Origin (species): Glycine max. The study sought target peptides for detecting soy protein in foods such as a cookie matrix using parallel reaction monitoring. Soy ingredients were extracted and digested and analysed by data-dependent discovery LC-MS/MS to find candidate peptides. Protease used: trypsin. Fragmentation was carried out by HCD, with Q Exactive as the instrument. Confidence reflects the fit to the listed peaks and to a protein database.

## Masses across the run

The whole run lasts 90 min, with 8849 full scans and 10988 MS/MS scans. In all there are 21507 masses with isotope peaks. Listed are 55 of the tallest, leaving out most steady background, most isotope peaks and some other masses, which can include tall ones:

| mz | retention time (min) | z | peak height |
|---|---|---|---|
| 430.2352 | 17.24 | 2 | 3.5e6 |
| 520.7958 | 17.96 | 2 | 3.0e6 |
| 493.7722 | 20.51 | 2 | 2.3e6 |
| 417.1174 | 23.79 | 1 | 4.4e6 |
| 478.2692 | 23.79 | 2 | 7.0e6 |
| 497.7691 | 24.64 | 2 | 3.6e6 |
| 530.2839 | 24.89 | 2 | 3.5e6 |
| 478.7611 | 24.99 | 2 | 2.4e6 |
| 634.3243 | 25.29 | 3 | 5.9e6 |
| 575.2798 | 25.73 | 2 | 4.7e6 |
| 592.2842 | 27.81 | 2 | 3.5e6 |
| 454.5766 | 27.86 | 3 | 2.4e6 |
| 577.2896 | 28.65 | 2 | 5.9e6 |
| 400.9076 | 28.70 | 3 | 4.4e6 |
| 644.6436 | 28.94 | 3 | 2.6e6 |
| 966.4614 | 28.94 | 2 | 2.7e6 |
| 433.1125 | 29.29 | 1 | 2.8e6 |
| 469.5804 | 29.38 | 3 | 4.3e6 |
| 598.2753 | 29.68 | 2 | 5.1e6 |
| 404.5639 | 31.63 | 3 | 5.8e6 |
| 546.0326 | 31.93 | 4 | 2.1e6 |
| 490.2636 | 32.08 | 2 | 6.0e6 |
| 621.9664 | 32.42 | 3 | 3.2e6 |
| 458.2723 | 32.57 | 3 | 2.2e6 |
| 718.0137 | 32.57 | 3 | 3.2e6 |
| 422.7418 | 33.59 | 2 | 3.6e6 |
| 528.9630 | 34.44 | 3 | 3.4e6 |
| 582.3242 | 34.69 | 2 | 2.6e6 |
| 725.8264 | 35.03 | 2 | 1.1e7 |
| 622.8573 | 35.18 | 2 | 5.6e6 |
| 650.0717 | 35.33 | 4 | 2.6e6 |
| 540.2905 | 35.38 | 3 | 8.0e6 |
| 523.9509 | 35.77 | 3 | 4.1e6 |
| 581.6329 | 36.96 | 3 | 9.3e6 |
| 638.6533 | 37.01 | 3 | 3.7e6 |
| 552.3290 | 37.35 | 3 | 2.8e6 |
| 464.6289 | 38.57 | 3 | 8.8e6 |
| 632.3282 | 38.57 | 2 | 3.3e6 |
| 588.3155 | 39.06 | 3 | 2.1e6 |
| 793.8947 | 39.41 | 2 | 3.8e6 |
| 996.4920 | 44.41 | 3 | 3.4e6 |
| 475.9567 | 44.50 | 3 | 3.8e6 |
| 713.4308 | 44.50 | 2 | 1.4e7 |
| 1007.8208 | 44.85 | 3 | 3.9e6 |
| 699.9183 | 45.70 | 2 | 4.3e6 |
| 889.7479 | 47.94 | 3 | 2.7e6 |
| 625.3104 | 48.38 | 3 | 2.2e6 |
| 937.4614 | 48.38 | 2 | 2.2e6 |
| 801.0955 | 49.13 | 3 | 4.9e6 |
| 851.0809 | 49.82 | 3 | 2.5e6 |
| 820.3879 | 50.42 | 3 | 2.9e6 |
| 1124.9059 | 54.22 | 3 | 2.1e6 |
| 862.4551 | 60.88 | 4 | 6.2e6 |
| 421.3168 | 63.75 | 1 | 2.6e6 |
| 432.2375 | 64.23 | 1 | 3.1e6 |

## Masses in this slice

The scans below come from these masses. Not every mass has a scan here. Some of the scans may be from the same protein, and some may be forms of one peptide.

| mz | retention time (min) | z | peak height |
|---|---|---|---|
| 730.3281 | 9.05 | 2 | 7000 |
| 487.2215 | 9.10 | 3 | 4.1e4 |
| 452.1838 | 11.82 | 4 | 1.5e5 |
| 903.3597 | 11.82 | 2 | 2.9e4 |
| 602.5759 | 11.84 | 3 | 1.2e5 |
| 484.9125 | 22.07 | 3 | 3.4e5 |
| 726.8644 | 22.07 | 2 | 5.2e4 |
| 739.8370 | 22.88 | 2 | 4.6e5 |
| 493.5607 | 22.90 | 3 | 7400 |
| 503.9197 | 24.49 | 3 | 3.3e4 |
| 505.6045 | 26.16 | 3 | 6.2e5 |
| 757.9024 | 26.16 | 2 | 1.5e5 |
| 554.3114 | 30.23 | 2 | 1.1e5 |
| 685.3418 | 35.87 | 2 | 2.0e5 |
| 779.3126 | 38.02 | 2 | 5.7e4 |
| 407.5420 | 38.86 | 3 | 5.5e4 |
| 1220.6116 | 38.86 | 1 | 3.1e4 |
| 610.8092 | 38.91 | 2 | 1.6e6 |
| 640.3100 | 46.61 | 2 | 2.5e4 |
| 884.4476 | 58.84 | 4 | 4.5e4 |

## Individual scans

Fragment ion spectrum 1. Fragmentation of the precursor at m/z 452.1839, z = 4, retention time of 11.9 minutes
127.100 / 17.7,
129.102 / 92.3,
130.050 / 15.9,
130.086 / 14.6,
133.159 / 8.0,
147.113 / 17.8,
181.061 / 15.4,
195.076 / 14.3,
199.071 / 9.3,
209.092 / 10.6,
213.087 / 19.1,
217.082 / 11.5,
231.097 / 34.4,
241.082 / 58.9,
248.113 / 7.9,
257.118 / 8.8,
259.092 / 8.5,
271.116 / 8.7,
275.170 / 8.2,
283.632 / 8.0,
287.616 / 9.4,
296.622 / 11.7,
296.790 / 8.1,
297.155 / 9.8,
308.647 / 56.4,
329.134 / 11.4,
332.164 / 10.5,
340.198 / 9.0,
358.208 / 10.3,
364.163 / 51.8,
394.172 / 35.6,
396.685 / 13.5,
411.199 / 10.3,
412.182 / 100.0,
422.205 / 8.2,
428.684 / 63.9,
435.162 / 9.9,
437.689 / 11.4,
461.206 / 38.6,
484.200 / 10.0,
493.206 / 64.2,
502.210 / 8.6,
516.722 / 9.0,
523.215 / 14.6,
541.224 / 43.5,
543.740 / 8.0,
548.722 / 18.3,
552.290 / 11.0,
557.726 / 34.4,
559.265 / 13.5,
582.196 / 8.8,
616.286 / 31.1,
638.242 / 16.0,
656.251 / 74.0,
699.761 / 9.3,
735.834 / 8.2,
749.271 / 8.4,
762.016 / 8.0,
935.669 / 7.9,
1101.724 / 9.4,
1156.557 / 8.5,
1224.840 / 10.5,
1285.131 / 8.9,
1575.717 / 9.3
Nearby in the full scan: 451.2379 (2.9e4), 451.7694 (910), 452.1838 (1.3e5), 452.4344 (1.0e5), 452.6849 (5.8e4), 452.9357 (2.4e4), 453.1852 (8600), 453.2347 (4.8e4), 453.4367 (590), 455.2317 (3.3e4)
Best candidate: EGKDEDEEEEGHM[Oxidation]QK (prob. 0.99)
Protein: 2S seed storage albumin protein (P19594)
Annotated peaks:
127.100 / 17.7 unassigned,
129.102 / 92.3 y1-H2O+,
130.050 / 15.9 unassigned,
130.086 / 14.6 y1-NH3+,
133.159 / 8.0 unassigned,
147.113 / 17.8 y1+,
181.061 / 15.4 unassigned,
195.076 / 14.3 unassigned,
199.071 / 9.3 unassigned,
209.092 / 10.6 unassigned,
213.087 / 19.1 unassigned,
217.082 / 11.5 unassigned,
231.097 / 34.4 internal EE-CO,
241.082 / 58.9 internal EE-H2O,
248.113 / 7.9 unassigned,
257.118 / 8.8 unassigned,
259.092 / 8.5 internal EE,
271.116 / 8.7 b5-H2O++,
275.170 / 8.2 y2+,
283.632 / 8.0 unassigned,
287.616 / 9.4 unassigned,
296.622 / 11.7 unassigned,
296.790 / 8.1 unassigned,
297.155 / 9.8 b3-H2O+,
308.647 / 56.4 y5++,
329.134 / 11.4 unassigned,
332.164 / 10.5 unassigned,
340.198 / 9.0 unassigned,
358.208 / 10.3 y3-CH4SO+,
364.163 / 51.8 y6-H2O++,
394.172 / 35.6 unassigned,
396.685 / 13.5 unassigned,
411.199 / 10.3 unassigned,
412.182 / 100.0 b4-H2O+,
422.205 / 8.2 y3+,
428.684 / 63.9 y7-H2O++,
435.162 / 9.9 unassigned,
437.689 / 11.4 y7++,
461.206 / 38.6 unassigned,
484.200 / 10.0 unassigned,
493.206 / 64.2 y8-H2O++,
502.210 / 8.6 y8++,
516.722 / 9.0 unassigned,
523.215 / 14.6 unassigned,
541.224 / 43.5 b5-H2O+,
543.740 / 8.0 unassigned,
548.722 / 18.3 unassigned,
552.290 / 11.0 y5-CH4SO+,
557.726 / 34.4 y9-H2O++,
559.265 / 13.5 y4+,
582.196 / 8.8 unassigned,
616.286 / 31.1 y5+,
638.242 / 16.0 unassigned,
656.251 / 74.0 b6-H2O+,
699.761 / 9.3 unassigned,
735.834 / 8.2 unassigned,
749.271 / 8.4 unassigned,
762.016 / 8.0 unassigned,
935.669 / 7.9 unassigned,
1101.724 / 9.4 unassigned,
1156.557 / 8.5 unassigned,
1224.840 / 10.5 unassigned,
1285.131 / 8.9 unassigned,
1575.717 / 9.3 unassigned

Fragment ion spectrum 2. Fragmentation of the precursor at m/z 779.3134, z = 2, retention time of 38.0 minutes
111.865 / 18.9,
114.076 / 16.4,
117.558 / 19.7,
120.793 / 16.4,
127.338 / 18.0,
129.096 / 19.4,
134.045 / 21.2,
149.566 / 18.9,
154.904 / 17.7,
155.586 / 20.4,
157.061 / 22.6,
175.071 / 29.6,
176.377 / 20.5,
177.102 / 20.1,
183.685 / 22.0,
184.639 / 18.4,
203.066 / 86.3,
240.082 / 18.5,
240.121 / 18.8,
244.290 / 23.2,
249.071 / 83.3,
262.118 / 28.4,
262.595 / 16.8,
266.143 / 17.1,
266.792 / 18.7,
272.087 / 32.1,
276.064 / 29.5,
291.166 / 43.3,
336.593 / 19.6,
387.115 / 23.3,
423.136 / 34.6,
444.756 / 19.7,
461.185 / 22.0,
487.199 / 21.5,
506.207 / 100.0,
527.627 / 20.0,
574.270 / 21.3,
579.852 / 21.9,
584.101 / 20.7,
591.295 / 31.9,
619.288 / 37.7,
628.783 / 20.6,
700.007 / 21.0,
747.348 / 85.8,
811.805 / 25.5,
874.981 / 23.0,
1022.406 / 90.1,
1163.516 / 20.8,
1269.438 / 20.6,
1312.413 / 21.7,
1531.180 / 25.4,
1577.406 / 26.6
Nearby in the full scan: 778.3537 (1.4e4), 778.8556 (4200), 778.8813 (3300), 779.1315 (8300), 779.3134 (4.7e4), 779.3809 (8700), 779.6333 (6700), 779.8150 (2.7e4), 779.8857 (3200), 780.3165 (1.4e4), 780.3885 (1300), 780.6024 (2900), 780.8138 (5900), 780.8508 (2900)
Best candidate: [Carbamidomethyl]-FGPM[Oxidation]IQC[Carbamidomethyl]DLSSDD (prob. 0.75)
Protein: 2S seed storage albumin protein (P19594), if the peptide is right
Annotated peaks:
111.865 / 18.9 unassigned,
114.076 / 16.4 unassigned,
117.558 / 19.7 unassigned,
120.793 / 16.4 unassigned,
127.338 / 18.0 unassigned,
129.096 / 19.4 unassigned,
134.045 / 21.2 y1+,
149.566 / 18.9 unassigned,
154.904 / 17.7 unassigned,
155.586 / 20.4 unassigned,
157.061 / 22.6 unassigned,
175.071 / 29.6 unassigned,
176.377 / 20.5 unassigned,
177.102 / 20.1 a1+,
183.685 / 22.0 unassigned,
184.639 / 18.4 unassigned,
203.066 / 86.3 unassigned,
240.082 / 18.5 unassigned,
240.121 / 18.8 unassigned,
244.290 / 23.2 unassigned,
249.071 / 83.3 y2+,
262.118 / 28.4 b2+,
262.595 / 16.8 unassigned,
266.143 / 17.1 unassigned,
266.792 / 18.7 unassigned,
272.087 / 32.1 unassigned,
276.064 / 29.5 unassigned,
291.166 / 43.3 unassigned,
336.593 / 19.6 unassigned,
387.115 / 23.3 unassigned,
423.136 / 34.6 y4+,
444.756 / 19.7 unassigned,
461.185 / 22.0 unassigned,
487.199 / 21.5 unassigned,
506.207 / 100.0 b4+,
527.627 / 20.0 unassigned,
574.270 / 21.3 unassigned,
579.852 / 21.9 unassigned,
584.101 / 20.7 unassigned,
591.295 / 31.9 a5+,
619.288 / 37.7 b5+,
628.783 / 20.6 unassigned,
700.007 / 21.0 unassigned,
747.348 / 85.8 b6+,
811.805 / 25.5 unassigned,
874.981 / 23.0 unassigned,
1022.406 / 90.1 b8+,
1163.516 / 20.8 unassigned,
1269.438 / 20.6 unassigned,
1312.413 / 21.7 unassigned,
1531.180 / 25.4 unassigned,
1577.406 / 26.6 unassigned

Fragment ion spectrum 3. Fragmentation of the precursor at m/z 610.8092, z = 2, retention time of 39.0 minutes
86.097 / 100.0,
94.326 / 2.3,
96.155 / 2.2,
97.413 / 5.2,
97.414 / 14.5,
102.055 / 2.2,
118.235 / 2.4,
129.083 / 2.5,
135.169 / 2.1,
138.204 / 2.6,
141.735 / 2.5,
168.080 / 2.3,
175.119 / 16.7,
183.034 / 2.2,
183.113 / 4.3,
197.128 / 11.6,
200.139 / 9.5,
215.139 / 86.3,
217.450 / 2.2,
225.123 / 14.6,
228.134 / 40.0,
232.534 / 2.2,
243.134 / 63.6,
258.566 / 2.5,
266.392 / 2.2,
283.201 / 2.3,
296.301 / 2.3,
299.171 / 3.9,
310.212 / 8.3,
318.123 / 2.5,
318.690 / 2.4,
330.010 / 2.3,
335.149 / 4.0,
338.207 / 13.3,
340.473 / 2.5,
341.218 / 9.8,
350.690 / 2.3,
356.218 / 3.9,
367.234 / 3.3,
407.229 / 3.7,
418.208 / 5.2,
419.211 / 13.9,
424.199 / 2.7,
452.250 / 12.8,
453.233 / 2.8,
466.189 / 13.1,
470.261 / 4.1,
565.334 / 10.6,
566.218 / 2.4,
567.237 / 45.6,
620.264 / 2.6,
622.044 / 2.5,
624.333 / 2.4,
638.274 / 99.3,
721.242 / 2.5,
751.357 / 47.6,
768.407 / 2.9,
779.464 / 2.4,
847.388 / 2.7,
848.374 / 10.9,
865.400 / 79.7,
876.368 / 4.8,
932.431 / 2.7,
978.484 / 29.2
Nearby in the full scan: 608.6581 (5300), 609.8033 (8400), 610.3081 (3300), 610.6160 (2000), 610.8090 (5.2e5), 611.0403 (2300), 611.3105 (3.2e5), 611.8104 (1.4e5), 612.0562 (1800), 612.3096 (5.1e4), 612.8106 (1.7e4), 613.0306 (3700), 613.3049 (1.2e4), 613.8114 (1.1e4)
Best candidate: ELINLATMC[Carbamidomethyl]R (prob. 0.99)
Protein: 2S seed storage albumin protein (P19594)
Annotated peaks:
86.097 / 100.0 immonium L/I,
94.326 / 2.3 unassigned,
96.155 / 2.2 unassigned,
97.413 / 5.2 unassigned,
97.414 / 14.5 unassigned,
102.055 / 2.2 a1+,
118.235 / 2.4 unassigned,
129.083 / 2.5 unassigned,
135.169 / 2.1 unassigned,
138.204 / 2.6 unassigned,
141.735 / 2.5 unassigned,
168.080 / 2.3 unassigned,
175.119 / 16.7 y1+,
183.034 / 2.2 unassigned,
183.113 / 4.3 unassigned,
197.128 / 11.6 unassigned,
200.139 / 9.5 internal IN-CO,
215.139 / 86.3 a2+,
217.450 / 2.2 unassigned,
225.123 / 14.6 b2-H2O+,
228.134 / 40.0 internal IN,
232.534 / 2.2 unassigned,
243.134 / 63.6 b2+,
258.566 / 2.5 unassigned,
266.392 / 2.2 unassigned,
283.201 / 2.3 unassigned,
296.301 / 2.3 unassigned,
299.171 / 3.9 internal NLA,
310.212 / 8.3 unassigned,
318.123 / 2.5 y2-NH3+,
318.690 / 2.4 unassigned,
330.010 / 2.3 unassigned,
335.149 / 4.0 y2+,
338.207 / 13.3 b3-H2O+,
340.473 / 2.5 unassigned,
341.218 / 9.8 internal LIN,
350.690 / 2.3 unassigned,
356.218 / 3.9 b3+,
367.234 / 3.3 unassigned,
407.229 / 3.7 unassigned,
418.208 / 5.2 unassigned,
419.211 / 13.9 unassigned,
424.199 / 2.7 y7-H2O++,
452.250 / 12.8 b4-H2O+,
453.233 / 2.8 b4-NH3+,
466.189 / 13.1 y3+,
470.261 / 4.1 b4+,
565.334 / 10.6 b5-H2O+,
566.218 / 2.4 unassigned,
567.237 / 45.6 y4+,
620.264 / 2.6 y5-H2O+,
622.044 / 2.5 unassigned,
624.333 / 2.4 unassigned,
638.274 / 99.3 y5+,
721.242 / 2.5 unassigned,
751.357 / 47.6 y6+,
768.407 / 2.9 unassigned,
779.464 / 2.4 unassigned,
847.388 / 2.7 y7-H2O+,
848.374 / 10.9 y7-NH3+,
865.400 / 79.7 y7+,
876.368 / 4.8 unassigned,
932.431 / 2.7 unassigned,
978.484 / 29.2 y8+

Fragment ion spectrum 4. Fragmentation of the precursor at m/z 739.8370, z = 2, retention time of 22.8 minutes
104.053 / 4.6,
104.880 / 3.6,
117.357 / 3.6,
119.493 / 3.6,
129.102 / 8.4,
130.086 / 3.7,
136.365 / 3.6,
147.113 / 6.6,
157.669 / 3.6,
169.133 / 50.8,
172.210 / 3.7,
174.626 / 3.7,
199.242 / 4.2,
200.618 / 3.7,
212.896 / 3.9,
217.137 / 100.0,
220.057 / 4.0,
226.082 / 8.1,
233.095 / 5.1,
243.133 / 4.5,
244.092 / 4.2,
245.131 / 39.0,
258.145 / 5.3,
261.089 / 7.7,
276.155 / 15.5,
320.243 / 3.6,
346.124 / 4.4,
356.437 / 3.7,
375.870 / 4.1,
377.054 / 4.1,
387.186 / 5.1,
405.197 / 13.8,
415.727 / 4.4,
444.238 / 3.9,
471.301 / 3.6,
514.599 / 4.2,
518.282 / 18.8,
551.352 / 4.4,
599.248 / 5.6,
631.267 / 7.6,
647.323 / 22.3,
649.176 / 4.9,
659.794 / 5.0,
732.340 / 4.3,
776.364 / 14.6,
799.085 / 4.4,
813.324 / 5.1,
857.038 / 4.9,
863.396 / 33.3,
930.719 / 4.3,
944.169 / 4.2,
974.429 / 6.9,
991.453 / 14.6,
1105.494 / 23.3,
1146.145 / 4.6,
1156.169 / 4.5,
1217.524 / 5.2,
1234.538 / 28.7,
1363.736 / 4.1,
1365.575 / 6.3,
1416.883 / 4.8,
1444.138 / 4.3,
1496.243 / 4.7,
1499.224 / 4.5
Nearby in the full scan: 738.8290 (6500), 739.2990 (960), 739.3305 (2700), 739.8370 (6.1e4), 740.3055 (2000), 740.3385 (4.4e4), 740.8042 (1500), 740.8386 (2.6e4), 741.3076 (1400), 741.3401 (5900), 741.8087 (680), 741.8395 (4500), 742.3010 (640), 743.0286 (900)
Best candidate: IMENQSEELEEK (prob. 0.99)
Protein: 2S seed storage albumin protein (P19594)
Annotated peaks:
104.053 / 4.6 immonium M,
104.880 / 3.6 unassigned,
117.357 / 3.6 unassigned,
119.493 / 3.6 unassigned,
129.102 / 8.4 y1-H2O+,
130.086 / 3.7 y1-NH3+,
136.365 / 3.6 unassigned,
147.113 / 6.6 y1+,
157.669 / 3.6 unassigned,
169.133 / 50.8 unassigned,
172.210 / 3.7 unassigned,
174.626 / 3.7 unassigned,
199.242 / 4.2 unassigned,
200.618 / 3.7 unassigned,
212.896 / 3.9 unassigned,
217.137 / 100.0 a2+,
220.057 / 4.0 unassigned,
226.082 / 8.1 internal EN-H2O,
233.095 / 5.1 internal ME-CO,
243.133 / 4.5 internal EL,
244.092 / 4.2 internal EN,
245.131 / 39.0 b2+,
258.145 / 5.3 y2-H2O+,
261.089 / 7.7 internal ME,
276.155 / 15.5 y2+,
320.243 / 3.6 unassigned,
346.124 / 4.4 internal SEE,
356.437 / 3.7 unassigned,
375.870 / 4.1 unassigned,
377.054 / 4.1 unassigned,
387.186 / 5.1 y3-H2O+,
405.197 / 13.8 y3+,
415.727 / 4.4 unassigned,
444.238 / 3.9 unassigned,
471.301 / 3.6 unassigned,
514.599 / 4.2 unassigned,
518.282 / 18.8 y4+,
551.352 / 4.4 unassigned,
599.248 / 5.6 b5-NH3+,
631.267 / 7.6 unassigned,
647.323 / 22.3 y5+,
649.176 / 4.9 unassigned,
659.794 / 5.0 unassigned,
732.340 / 4.3 unassigned,
776.364 / 14.6 y6+,
799.085 / 4.4 unassigned,
813.324 / 5.1 unassigned,
857.038 / 4.9 unassigned,
863.396 / 33.3 y7+,
930.719 / 4.3 unassigned,
944.169 / 4.2 unassigned,
974.429 / 6.9 y8-NH3+,
991.453 / 14.6 y8+,
1105.494 / 23.3 y9+,
1146.145 / 4.6 unassigned,
1156.169 / 4.5 unassigned,
1217.524 / 5.2 y10-NH3+,
1234.538 / 28.7 y10+,
1363.736 / 4.1 unassigned,
1365.575 / 6.3 y11+,
1416.883 / 4.8 unassigned,
1444.138 / 4.3 unassigned,
1496.243 / 4.7 unassigned,
1499.224 / 4.5 unassigned

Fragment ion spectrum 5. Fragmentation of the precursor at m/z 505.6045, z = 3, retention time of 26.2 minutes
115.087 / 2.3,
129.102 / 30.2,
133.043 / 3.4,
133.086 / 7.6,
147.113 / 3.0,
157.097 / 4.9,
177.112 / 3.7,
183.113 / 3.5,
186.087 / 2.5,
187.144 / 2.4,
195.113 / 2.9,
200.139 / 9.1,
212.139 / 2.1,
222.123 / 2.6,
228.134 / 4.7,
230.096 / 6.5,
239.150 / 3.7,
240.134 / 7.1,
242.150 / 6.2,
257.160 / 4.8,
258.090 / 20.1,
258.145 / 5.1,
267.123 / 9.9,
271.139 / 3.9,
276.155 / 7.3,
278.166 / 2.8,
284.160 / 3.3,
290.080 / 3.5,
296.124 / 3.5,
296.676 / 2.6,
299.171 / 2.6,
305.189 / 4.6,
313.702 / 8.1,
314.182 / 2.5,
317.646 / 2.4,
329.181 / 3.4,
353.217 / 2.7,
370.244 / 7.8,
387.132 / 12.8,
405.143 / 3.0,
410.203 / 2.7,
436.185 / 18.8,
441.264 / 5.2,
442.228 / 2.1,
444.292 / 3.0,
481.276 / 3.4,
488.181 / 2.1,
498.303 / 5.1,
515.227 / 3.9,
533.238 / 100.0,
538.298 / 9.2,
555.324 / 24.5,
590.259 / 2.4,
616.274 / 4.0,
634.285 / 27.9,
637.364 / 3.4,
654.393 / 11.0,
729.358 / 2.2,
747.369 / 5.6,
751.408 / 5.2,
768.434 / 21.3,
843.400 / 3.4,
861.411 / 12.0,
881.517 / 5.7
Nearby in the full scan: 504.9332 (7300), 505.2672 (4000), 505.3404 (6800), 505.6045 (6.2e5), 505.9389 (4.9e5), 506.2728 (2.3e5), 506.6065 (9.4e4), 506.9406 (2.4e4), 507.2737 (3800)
Best candidate: KQLQGVNLTPC[Carbamidomethyl]EK (prob. 0.99)
Protein: 2S seed storage albumin protein (P19594)
Annotated peaks:
115.087 / 2.3 unassigned,
129.102 / 30.2 y1-H2O+,
133.043 / 3.4 immonium C(cam),
133.086 / 7.6 unassigned,
147.113 / 3.0 y1+,
157.097 / 4.9 internal GV,
177.112 / 3.7 b3-NH3++,
183.113 / 3.5 unassigned,
186.087 / 2.5 internal QG,
187.144 / 2.4 unassigned,
195.113 / 2.9 unassigned,
200.139 / 9.1 internal NL-CO,
212.139 / 2.1 unassigned,
222.123 / 2.6 unassigned,
228.134 / 4.7 internal NL,
230.096 / 6.5 internal PC[Carbamidomethyl]-CO,
239.150 / 3.7 b2-H2O+,
240.134 / 7.1 b2-NH3+,
242.150 / 6.2 internal QL,
257.160 / 4.8 b2+,
258.090 / 20.1 internal PC[Carbamidomethyl],
258.145 / 5.1 y2-H2O+,
267.123 / 9.9 y4++,
271.139 / 3.9 internal GVN,
276.155 / 7.3 y2+,
278.166 / 2.8 b5++,
284.160 / 3.3 unassigned,
290.080 / 3.5 internal C[Carbamidomethyl]E,
296.124 / 3.5 unassigned,
296.676 / 2.6 unassigned,
299.171 / 2.6 internal LQG,
305.189 / 4.6 unassigned,
313.702 / 8.1 unassigned,
314.182 / 2.5 unassigned,
317.646 / 2.4 y5++,
329.181 / 3.4 internal NLT,
353.217 / 2.7 b3-NH3+,
370.244 / 7.8 b3+,
387.132 / 12.8 internal PC[Carbamidomethyl]E,
405.143 / 3.0 unassigned,
410.203 / 2.7 unassigned,
436.185 / 18.8 y3+,
441.264 / 5.2 b8++,
442.228 / 2.1 unassigned,
444.292 / 3.0 unassigned,
481.276 / 3.4 b4-NH3+,
488.181 / 2.1 internal TPC[Carbamidomethyl]E,
498.303 / 5.1 b4+,
515.227 / 3.9 y4-H2O+,
533.238 / 100.0 y4+,
538.298 / 9.2 b5-NH3+,
555.324 / 24.5 b5+,
590.259 / 2.4 unassigned,
616.274 / 4.0 y5-H2O+,
634.285 / 27.9 y5+,
637.364 / 3.4 b6-NH3+,
654.393 / 11.0 b6+,
729.358 / 2.2 y6-H2O+,
747.369 / 5.6 y6+,
751.408 / 5.2 b7-NH3+,
768.434 / 21.3 b7+,
843.400 / 3.4 y7-H2O+,
861.411 / 12.0 y7+,
881.517 / 5.7 b8+

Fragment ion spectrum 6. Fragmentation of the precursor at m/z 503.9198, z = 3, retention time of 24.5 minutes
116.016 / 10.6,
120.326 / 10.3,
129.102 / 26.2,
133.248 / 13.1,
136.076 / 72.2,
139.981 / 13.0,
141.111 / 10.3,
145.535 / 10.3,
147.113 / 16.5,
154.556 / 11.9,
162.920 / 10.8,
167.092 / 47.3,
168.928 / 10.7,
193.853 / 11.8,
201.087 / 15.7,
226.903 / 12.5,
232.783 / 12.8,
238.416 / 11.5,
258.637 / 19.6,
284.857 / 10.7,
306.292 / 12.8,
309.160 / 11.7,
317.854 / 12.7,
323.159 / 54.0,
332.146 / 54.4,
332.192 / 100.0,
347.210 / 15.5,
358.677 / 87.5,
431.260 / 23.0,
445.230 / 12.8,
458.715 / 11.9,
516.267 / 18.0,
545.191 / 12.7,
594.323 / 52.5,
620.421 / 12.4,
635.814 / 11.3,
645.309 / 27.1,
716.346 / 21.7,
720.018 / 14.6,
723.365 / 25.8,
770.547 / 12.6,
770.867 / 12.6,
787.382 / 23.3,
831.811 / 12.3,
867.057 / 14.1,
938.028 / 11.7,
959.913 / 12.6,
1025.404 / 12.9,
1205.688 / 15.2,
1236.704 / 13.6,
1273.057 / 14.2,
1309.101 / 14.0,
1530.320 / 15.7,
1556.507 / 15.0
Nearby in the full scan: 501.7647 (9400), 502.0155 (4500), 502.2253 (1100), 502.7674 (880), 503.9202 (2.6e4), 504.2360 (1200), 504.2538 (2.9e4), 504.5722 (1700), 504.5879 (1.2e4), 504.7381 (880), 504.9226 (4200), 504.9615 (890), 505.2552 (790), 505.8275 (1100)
Best candidate: HH[Carbamidomethyl]LAEAAEYVGQK (prob. 0.30) / H[Carbamidomethyl]HLAEAAEYVGQK (prob. 0.25) / [Carbamidomethyl]-HHLAEAAEYVGQK (prob. 0.20)
Too few site-determining ions to place the modification firmly.
Protein: P24 oleosin isoform B (P29531), if the peptide is right
Annotated peaks for the leading candidate:
116.016 / 10.6 unassigned,
120.326 / 10.3 unassigned,
129.102 / 26.2 y1-H2O+,
133.248 / 13.1 unassigned,
136.076 / 72.2 immonium Y,
139.981 / 13.0 unassigned,
141.111 / 10.3 unassigned,
145.535 / 10.3 unassigned,
147.113 / 16.5 y1+,
154.556 / 11.9 unassigned,
162.920 / 10.8 unassigned,
167.092 / 47.3 unassigned,
168.928 / 10.7 unassigned,
193.853 / 11.8 unassigned,
201.087 / 15.7 internal AE,
226.903 / 12.5 unassigned,
232.783 / 12.8 unassigned,
238.416 / 11.5 unassigned,
258.637 / 19.6 b4++,
284.857 / 10.7 unassigned,
306.292 / 12.8 unassigned,
309.160 / 11.7 unassigned,
317.854 / 12.7 unassigned,
323.159 / 54.0 b5++,
332.146 / 54.4 b2+,
332.192 / 100.0 y3+,
347.210 / 15.5 unassigned,
358.677 / 87.5 b6++,
431.260 / 23.0 y4+,
445.230 / 12.8 b3+,
458.715 / 11.9 b8++,
516.267 / 18.0 b4+,
545.191 / 12.7 unassigned,
594.323 / 52.5 y5+,
620.421 / 12.4 unassigned,
635.814 / 11.3 unassigned,
645.309 / 27.1 b5+,
716.346 / 21.7 b6+,
720.018 / 14.6 unassigned,
723.365 / 25.8 y6+,
770.547 / 12.6 unassigned,
770.867 / 12.6 unassigned,
787.382 / 23.3 b7+,
831.811 / 12.3 unassigned,
867.057 / 14.1 unassigned,
938.028 / 11.7 unassigned,
959.913 / 12.6 unassigned,
1025.404 / 12.9 unassigned,
1205.688 / 15.2 unassigned,
1236.704 / 13.6 unassigned,
1273.057 / 14.2 unassigned,
1309.101 / 14.0 unassigned,
1530.320 / 15.7 unassigned,
1556.507 / 15.0 unassigned

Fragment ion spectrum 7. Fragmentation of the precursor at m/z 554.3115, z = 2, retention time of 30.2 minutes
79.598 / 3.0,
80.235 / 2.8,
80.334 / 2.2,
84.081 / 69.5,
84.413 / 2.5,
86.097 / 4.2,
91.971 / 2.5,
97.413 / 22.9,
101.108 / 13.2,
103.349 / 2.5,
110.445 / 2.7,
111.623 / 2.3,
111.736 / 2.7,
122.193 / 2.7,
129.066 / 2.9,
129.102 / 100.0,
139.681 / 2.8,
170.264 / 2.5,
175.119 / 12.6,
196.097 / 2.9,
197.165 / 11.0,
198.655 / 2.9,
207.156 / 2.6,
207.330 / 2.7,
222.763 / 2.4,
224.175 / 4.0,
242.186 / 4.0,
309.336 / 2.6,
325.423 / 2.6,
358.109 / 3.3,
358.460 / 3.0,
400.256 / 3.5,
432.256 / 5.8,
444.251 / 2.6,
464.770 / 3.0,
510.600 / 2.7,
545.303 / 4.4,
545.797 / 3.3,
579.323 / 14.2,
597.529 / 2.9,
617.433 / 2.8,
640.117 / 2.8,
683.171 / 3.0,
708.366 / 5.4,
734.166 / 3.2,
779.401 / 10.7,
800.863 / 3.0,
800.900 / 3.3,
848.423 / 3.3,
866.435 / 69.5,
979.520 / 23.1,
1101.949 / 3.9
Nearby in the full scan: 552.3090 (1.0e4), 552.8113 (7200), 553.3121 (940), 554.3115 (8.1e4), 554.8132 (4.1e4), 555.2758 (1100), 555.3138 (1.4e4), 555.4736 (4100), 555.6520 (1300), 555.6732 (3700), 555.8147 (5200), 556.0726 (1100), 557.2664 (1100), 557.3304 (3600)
Best candidate: KLSQESFLR (prob. 0.98)
Protein: MADS-box domain-containing protein (GLYMA_20G050400, A0A0R0E743)
Annotated peaks:
79.598 / 3.0 unassigned,
80.235 / 2.8 unassigned,
80.334 / 2.2 unassigned,
84.081 / 69.5 immonium K-NH3,
84.413 / 2.5 unassigned,
86.097 / 4.2 immonium L/I,
91.971 / 2.5 unassigned,
97.413 / 22.9 unassigned,
101.108 / 13.2 a1+,
103.349 / 2.5 unassigned,
110.445 / 2.7 unassigned,
111.623 / 2.3 unassigned,
111.736 / 2.7 unassigned,
122.193 / 2.7 unassigned,
129.066 / 2.9 unassigned,
129.102 / 100.0 unassigned,
139.681 / 2.8 unassigned,
170.264 / 2.5 unassigned,
175.119 / 12.6 y1+,
196.097 / 2.9 unassigned,
197.165 / 11.0 unassigned,
198.655 / 2.9 unassigned,
207.156 / 2.6 unassigned,
207.330 / 2.7 unassigned,
222.763 / 2.4 unassigned,
224.175 / 4.0 b2-H2O+,
242.186 / 4.0 b2+,
309.336 / 2.6 unassigned,
325.423 / 2.6 unassigned,
358.109 / 3.3 unassigned,
358.460 / 3.0 unassigned,
400.256 / 3.5 unassigned,
432.256 / 5.8 unassigned,
444.251 / 2.6 unassigned,
464.770 / 3.0 unassigned,
510.600 / 2.7 unassigned,
545.303 / 4.4 precursor-H2O++,
545.797 / 3.3 precursor-NH3++,
579.323 / 14.2 unassigned,
597.529 / 2.9 unassigned,
617.433 / 2.8 unassigned,
640.117 / 2.8 unassigned,
683.171 / 3.0 unassigned,
708.366 / 5.4 unassigned,
734.166 / 3.2 unassigned,
779.401 / 10.7 y6+,
800.863 / 3.0 unassigned,
800.900 / 3.3 unassigned,
848.423 / 3.3 y7-H2O+,
866.435 / 69.5 y7+,
979.520 / 23.1 y8+,
1101.949 / 3.9 unassigned

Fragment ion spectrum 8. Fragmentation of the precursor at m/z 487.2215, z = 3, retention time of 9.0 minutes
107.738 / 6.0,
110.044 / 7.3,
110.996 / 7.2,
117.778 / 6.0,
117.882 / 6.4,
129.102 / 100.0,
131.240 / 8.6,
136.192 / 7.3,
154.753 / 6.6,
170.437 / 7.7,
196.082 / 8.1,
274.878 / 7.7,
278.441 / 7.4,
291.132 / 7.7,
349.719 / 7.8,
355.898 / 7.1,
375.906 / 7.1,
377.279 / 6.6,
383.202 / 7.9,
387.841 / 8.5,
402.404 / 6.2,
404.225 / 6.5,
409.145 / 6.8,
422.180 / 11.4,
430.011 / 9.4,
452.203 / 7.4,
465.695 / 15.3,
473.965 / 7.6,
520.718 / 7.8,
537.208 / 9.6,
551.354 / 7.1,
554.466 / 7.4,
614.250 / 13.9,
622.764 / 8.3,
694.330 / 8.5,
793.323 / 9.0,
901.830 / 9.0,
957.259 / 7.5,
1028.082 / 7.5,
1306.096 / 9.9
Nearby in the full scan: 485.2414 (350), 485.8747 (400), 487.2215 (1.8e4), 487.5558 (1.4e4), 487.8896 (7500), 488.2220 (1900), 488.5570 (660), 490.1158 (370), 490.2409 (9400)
Best candidate: SKWQHQQDSC[Carbamidomethyl]R (prob. 0.99)
Protein: 2S seed storage albumin protein (P19594)
Annotated peaks:
107.738 / 6.0 unassigned,
110.044 / 7.3 unassigned,
110.996 / 7.2 unassigned,
117.778 / 6.0 unassigned,
117.882 / 6.4 unassigned,
129.102 / 100.0 unassigned,
131.240 / 8.6 unassigned,
136.192 / 7.3 unassigned,
154.753 / 6.6 unassigned,
170.437 / 7.7 unassigned,
196.082 / 8.1 unassigned,
274.878 / 7.7 unassigned,
278.441 / 7.4 unassigned,
291.132 / 7.7 unassigned,
349.719 / 7.8 unassigned,
355.898 / 7.1 unassigned,
375.906 / 7.1 unassigned,
377.279 / 6.6 unassigned,
383.202 / 7.9 unassigned,
387.841 / 8.5 unassigned,
402.404 / 6.2 unassigned,
404.225 / 6.5 unassigned,
409.145 / 6.8 unassigned,
422.180 / 11.4 y3+,
430.011 / 9.4 unassigned,
452.203 / 7.4 unassigned,
465.695 / 15.3 y7++,
473.965 / 7.6 unassigned,
520.718 / 7.8 y8-H2O++,
537.208 / 9.6 y4+,
551.354 / 7.1 unassigned,
554.466 / 7.4 unassigned,
614.250 / 13.9 y9-NH3++,
622.764 / 8.3 y9++,
694.330 / 8.5 unassigned,
793.323 / 9.0 y6+,
901.830 / 9.0 unassigned,
957.259 / 7.5 unassigned,
1028.082 / 7.5 unassigned,
1306.096 / 9.9 unassigned

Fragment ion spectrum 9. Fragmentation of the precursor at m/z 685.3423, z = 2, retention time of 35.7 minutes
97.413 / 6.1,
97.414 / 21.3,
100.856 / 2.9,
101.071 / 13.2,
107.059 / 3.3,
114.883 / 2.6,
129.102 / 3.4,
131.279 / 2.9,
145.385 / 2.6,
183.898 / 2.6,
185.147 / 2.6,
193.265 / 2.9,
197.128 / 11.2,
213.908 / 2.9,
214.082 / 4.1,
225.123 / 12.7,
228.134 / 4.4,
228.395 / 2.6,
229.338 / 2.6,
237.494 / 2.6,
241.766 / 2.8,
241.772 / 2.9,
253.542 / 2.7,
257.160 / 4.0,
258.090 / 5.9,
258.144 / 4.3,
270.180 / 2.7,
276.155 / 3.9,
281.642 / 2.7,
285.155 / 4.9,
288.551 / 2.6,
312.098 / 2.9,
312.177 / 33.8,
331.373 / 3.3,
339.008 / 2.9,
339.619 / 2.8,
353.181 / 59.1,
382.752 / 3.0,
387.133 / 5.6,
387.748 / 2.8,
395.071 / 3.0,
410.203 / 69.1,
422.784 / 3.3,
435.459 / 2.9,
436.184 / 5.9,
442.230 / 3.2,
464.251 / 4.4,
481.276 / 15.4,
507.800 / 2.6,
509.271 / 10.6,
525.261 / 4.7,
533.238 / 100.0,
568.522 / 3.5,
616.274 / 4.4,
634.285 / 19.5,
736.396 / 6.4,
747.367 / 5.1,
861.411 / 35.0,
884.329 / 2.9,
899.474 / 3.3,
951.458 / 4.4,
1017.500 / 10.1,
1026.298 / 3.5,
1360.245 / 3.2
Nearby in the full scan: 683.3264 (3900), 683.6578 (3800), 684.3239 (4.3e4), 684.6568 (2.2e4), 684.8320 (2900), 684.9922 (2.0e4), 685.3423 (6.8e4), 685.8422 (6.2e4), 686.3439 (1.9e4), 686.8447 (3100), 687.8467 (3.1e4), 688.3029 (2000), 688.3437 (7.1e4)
Against scan 5, the neutral mass is about 145.12 Da lighter. Shared peaks include that scan's y2+, y3+, y4+, y5+, y6+ and y7+. Moved by the same mass: that scan's b3+ to 225.123 (b2+ here), b4+ to 353.181 (b3+ here), b5+ to 410.203 (b4+ here), b6+ to 509.271 (b5+ here), b8+ to 736.396 (b7+ here).
Best candidate: [Gln->pyro-Glu]-QLQGVNLTPC[Carbamidomethyl]EK (prob. 0.99)
Protein: 2S seed storage albumin protein (P19594)
Annotated peaks:
97.413 / 6.1 unassigned,
97.414 / 21.3 unassigned,
100.856 / 2.9 unassigned,
101.071 / 13.2 immonium Q,
107.059 / 3.3 unassigned,
114.883 / 2.6 unassigned,
129.102 / 3.4 y1-H2O+,
131.279 / 2.9 unassigned,
145.385 / 2.6 unassigned,
183.898 / 2.6 unassigned,
185.147 / 2.6 unassigned,
193.265 / 2.9 unassigned,
197.128 / 11.2 a2+,
213.908 / 2.9 unassigned,
214.082 / 4.1 unassigned,
225.123 / 12.7 b2+,
228.134 / 4.4 internal NL,
228.395 / 2.6 unassigned,
229.338 / 2.6 unassigned,
237.494 / 2.6 unassigned,
241.766 / 2.8 unassigned,
241.772 / 2.9 unassigned,
253.542 / 2.7 unassigned,
257.160 / 4.0 unassigned,
258.090 / 5.9 internal PC[Carbamidomethyl],
258.144 / 4.3 y2-H2O+,
270.180 / 2.7 unassigned,
276.155 / 3.9 y2+,
281.642 / 2.7 unassigned,
285.155 / 4.9 internal QGV,
288.551 / 2.6 unassigned,
312.098 / 2.9 unassigned,
312.177 / 33.8 unassigned,
331.373 / 3.3 unassigned,
339.008 / 2.9 unassigned,
339.619 / 2.8 unassigned,
353.181 / 59.1 b3+,
382.752 / 3.0 unassigned,
387.133 / 5.6 internal PC[Carbamidomethyl]E,
387.748 / 2.8 unassigned,
395.071 / 3.0 unassigned,
410.203 / 69.1 b4+,
422.784 / 3.3 unassigned,
435.459 / 2.9 unassigned,
436.184 / 5.9 y3+,
442.230 / 3.2 unassigned,
464.251 / 4.4 unassigned,
481.276 / 15.4 a5+,
507.800 / 2.6 unassigned,
509.271 / 10.6 b5+,
525.261 / 4.7 unassigned,
533.238 / 100.0 y4+,
568.522 / 3.5 unassigned,
616.274 / 4.4 y5-H2O+,
634.285 / 19.5 y5+,
736.396 / 6.4 b7+,
747.367 / 5.1 y6+,
861.411 / 35.0 y7+,
884.329 / 2.9 unassigned,
899.474 / 3.3 unassigned,
951.458 / 4.4 unassigned,
1017.500 / 10.1 y9+,
1026.298 / 3.5 unassigned,
1360.245 / 3.2 unassigned

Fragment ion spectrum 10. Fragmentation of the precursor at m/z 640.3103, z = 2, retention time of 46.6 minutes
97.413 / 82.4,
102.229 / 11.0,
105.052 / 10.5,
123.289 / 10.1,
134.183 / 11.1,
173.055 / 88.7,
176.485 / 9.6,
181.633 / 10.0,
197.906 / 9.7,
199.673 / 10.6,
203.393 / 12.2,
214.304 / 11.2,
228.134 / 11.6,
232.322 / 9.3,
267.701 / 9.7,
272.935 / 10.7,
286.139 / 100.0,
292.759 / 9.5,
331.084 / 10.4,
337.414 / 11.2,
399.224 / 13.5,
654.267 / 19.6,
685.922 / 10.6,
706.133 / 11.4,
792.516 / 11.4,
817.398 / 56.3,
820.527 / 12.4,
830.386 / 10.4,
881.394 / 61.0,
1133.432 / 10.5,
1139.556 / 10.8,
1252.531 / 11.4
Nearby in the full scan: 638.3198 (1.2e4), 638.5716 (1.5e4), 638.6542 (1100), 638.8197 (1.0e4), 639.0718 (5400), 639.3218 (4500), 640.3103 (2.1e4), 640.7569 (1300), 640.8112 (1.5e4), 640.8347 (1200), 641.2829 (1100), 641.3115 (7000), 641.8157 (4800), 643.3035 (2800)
Best candidate: [Carbamyl]-ELINLATM[Oxidation]C[Carbamidomethyl]R (prob. 0.40)
Protein: 2S seed storage albumin protein (P19594), if the peptide is right
Annotated peaks:
97.413 / 82.4 unassigned,
102.229 / 11.0 unassigned,
105.052 / 10.5 unassigned,
123.289 / 10.1 unassigned,
134.183 / 11.1 unassigned,
173.055 / 88.7 b1+,
176.485 / 9.6 unassigned,
181.633 / 10.0 unassigned,
197.906 / 9.7 unassigned,
199.673 / 10.6 unassigned,
203.393 / 12.2 unassigned,
214.304 / 11.2 unassigned,
228.134 / 11.6 internal IN,
232.322 / 9.3 unassigned,
267.701 / 9.7 unassigned,
272.935 / 10.7 unassigned,
286.139 / 100.0 b2+,
292.759 / 9.5 unassigned,
331.084 / 10.4 unassigned,
337.414 / 11.2 unassigned,
399.224 / 13.5 b3+,
654.267 / 19.6 y5+,
685.922 / 10.6 unassigned,
706.133 / 11.4 unassigned,
792.516 / 11.4 unassigned,
817.398 / 56.3 y7-CH4SO+,
820.527 / 12.4 unassigned,
830.386 / 10.4 unassigned,
881.394 / 61.0 y7+,
1133.432 / 10.5 unassigned,
1139.556 / 10.8 unassigned,
1252.531 / 11.4 unassigned

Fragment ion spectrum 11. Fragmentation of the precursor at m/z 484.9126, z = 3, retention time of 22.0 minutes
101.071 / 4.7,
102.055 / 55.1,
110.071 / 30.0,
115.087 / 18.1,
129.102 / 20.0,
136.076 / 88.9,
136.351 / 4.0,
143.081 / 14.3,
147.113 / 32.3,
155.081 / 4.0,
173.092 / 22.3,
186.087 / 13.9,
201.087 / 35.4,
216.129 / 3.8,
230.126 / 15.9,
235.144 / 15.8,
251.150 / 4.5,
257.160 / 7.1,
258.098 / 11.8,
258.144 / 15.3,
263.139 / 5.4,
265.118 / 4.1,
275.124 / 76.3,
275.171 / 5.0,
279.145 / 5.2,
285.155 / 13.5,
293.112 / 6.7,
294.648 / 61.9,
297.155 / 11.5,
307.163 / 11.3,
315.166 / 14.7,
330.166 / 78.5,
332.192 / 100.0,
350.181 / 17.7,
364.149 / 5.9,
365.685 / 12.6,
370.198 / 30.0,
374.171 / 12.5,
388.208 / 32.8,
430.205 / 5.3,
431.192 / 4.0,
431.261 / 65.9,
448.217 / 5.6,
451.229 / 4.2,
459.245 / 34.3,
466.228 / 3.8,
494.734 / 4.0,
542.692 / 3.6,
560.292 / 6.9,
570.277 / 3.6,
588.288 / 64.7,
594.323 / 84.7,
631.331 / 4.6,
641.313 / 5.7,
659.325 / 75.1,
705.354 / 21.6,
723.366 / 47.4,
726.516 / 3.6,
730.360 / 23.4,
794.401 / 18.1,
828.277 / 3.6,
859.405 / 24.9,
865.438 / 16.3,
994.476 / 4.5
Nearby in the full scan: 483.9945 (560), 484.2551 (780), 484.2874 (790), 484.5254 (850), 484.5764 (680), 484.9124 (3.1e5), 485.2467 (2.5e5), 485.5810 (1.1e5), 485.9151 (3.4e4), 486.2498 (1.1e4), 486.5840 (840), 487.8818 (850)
Best candidate: HHLAEAAEYVGQK (prob. 0.99)
Protein: P24 oleosin isoform B (P29531)
Annotated peaks:
101.071 / 4.7 immonium Q,
102.055 / 55.1 immonium E,
110.071 / 30.0 immonium H,
115.087 / 18.1 internal AA-CO,
129.102 / 20.0 y1-H2O+,
136.076 / 88.9 immonium Y,
136.351 / 4.0 unassigned,
143.081 / 14.3 internal AA,
147.113 / 32.3 y1+,
155.081 / 4.0 unassigned,
173.092 / 22.3 internal AE-CO,
186.087 / 13.9 internal GQ,
201.087 / 35.4 internal AE,
216.129 / 3.8 unassigned,
230.126 / 15.9 b4++,
235.144 / 15.8 internal YV-CO,
251.150 / 4.5 internal HL,
257.160 / 7.1 y2-H2O+,
258.098 / 11.8 unassigned,
258.144 / 15.3 y2-NH3+,
263.139 / 5.4 internal YV,
265.118 / 4.1 internal EY-CO,
275.124 / 76.3 b2+,
275.171 / 5.0 y2+,
279.145 / 5.2 unassigned,
285.155 / 13.5 internal VGQ,
293.112 / 6.7 internal EY,
294.648 / 61.9 b5++,
297.155 / 11.5 unassigned,
307.163 / 11.3 unassigned,
315.166 / 14.7 y3-NH3+,
330.166 / 78.5 b6++,
332.192 / 100.0 y3+,
350.181 / 17.7 unassigned,
364.149 / 5.9 internal AEY,
365.685 / 12.6 b7++,
370.198 / 30.0 b3-H2O+,
374.171 / 12.5 unassigned,
388.208 / 32.8 b3+,
430.205 / 5.3 b8++,
431.192 / 4.0 unassigned,
431.261 / 65.9 y4+,
448.217 / 5.6 internal YVGQ,
451.229 / 4.2 internal HLAE,
459.245 / 34.3 b4+,
466.228 / 3.8 unassigned,
494.734 / 4.0 unassigned,
542.692 / 3.6 unassigned,
560.292 / 6.9 a5+,
570.277 / 3.6 b5-H2O+,
588.288 / 64.7 b5+,
594.323 / 84.7 y5+,
631.331 / 4.6 a6+,
641.313 / 5.7 b6-H2O+,
659.325 / 75.1 b6+,
705.354 / 21.6 y6-H2O+,
723.366 / 47.4 y6+,
726.516 / 3.6 unassigned,
730.360 / 23.4 b7+,
794.401 / 18.1 y7+,
828.277 / 3.6 unassigned,
859.405 / 24.9 b8+,
865.438 / 16.3 y8+,
994.476 / 4.5 y9+

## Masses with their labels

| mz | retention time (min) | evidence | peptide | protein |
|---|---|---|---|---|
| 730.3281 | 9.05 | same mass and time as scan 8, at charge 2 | SKWQHQQDSC[Carbamidomethyl]R | 2S seed storage albumin protein (P19594) |
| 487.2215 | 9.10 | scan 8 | SKWQHQQDSC[Carbamidomethyl]R | 2S seed storage albumin protein (P19594) |
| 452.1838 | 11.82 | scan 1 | EGKDEDEEEEGHM[Oxidation]QK | 2S seed storage albumin protein (P19594) |
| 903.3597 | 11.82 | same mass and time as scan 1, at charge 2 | EGKDEDEEEEGHM[Oxidation]QK | 2S seed storage albumin protein (P19594) |
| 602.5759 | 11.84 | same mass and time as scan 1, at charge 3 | EGKDEDEEEEGHM[Oxidation]QK | 2S seed storage albumin protein (P19594) |
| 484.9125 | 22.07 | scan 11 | HHLAEAAEYVGQK | P24 oleosin isoform B (P29531) |
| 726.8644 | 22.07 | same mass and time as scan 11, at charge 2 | HHLAEAAEYVGQK | P24 oleosin isoform B (P29531) |
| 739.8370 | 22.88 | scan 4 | IMENQSEELEEK | 2S seed storage albumin protein (P19594) |
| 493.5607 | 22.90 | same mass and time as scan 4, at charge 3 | IMENQSEELEEK | 2S seed storage albumin protein (P19594) |
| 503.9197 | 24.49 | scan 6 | HH[Carbamidomethyl]LAEAAEYVGQK (only a guess) | P24 oleosin isoform B (P29531), if the peptide is right |
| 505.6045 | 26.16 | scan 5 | KQLQGVNLTPC[Carbamidomethyl]EK | 2S seed storage albumin protein (P19594) |
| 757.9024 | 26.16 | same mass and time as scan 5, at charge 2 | KQLQGVNLTPC[Carbamidomethyl]EK | 2S seed storage albumin protein (P19594) |
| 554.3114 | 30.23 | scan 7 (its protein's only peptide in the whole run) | KLSQESFLR | MADS-box domain-containing protein (A0A0R0E743) (rests on one peptide) |
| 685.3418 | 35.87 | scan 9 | [Gln->pyro-Glu]-QLQGVNLTPC[Carbamidomethyl]EK | 2S seed storage albumin protein (P19594) |
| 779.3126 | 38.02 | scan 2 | [Carbamidomethyl]-FGPM[Oxidation]IQC[Carbamidomethyl]DLSSDD (uncertain) | 2S seed storage albumin protein (P19594), if the peptide is right |
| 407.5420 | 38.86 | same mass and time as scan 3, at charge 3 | ELINLATMC[Carbamidomethyl]R | 2S seed storage albumin protein (P19594) |
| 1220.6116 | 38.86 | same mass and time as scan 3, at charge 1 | ELINLATMC[Carbamidomethyl]R | 2S seed storage albumin protein (P19594) |
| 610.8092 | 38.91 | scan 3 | ELINLATMC[Carbamidomethyl]R | 2S seed storage albumin protein (P19594) |
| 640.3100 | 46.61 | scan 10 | [Carbamyl]-ELINLATM[Oxidation]C[Carbamidomethyl]R (only a guess) | 2S seed storage albumin protein (P19594), if the peptide is right |
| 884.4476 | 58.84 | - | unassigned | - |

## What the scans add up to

- Scans 1, 3, 4, 5, 8 and 9: 6 peptides of 2S seed storage albumin protein (P19594). These scans cover residues 22-45, 82-96, 117-128 and 136-145 of its 158 residues. Scans 2 and 10 may belong here too.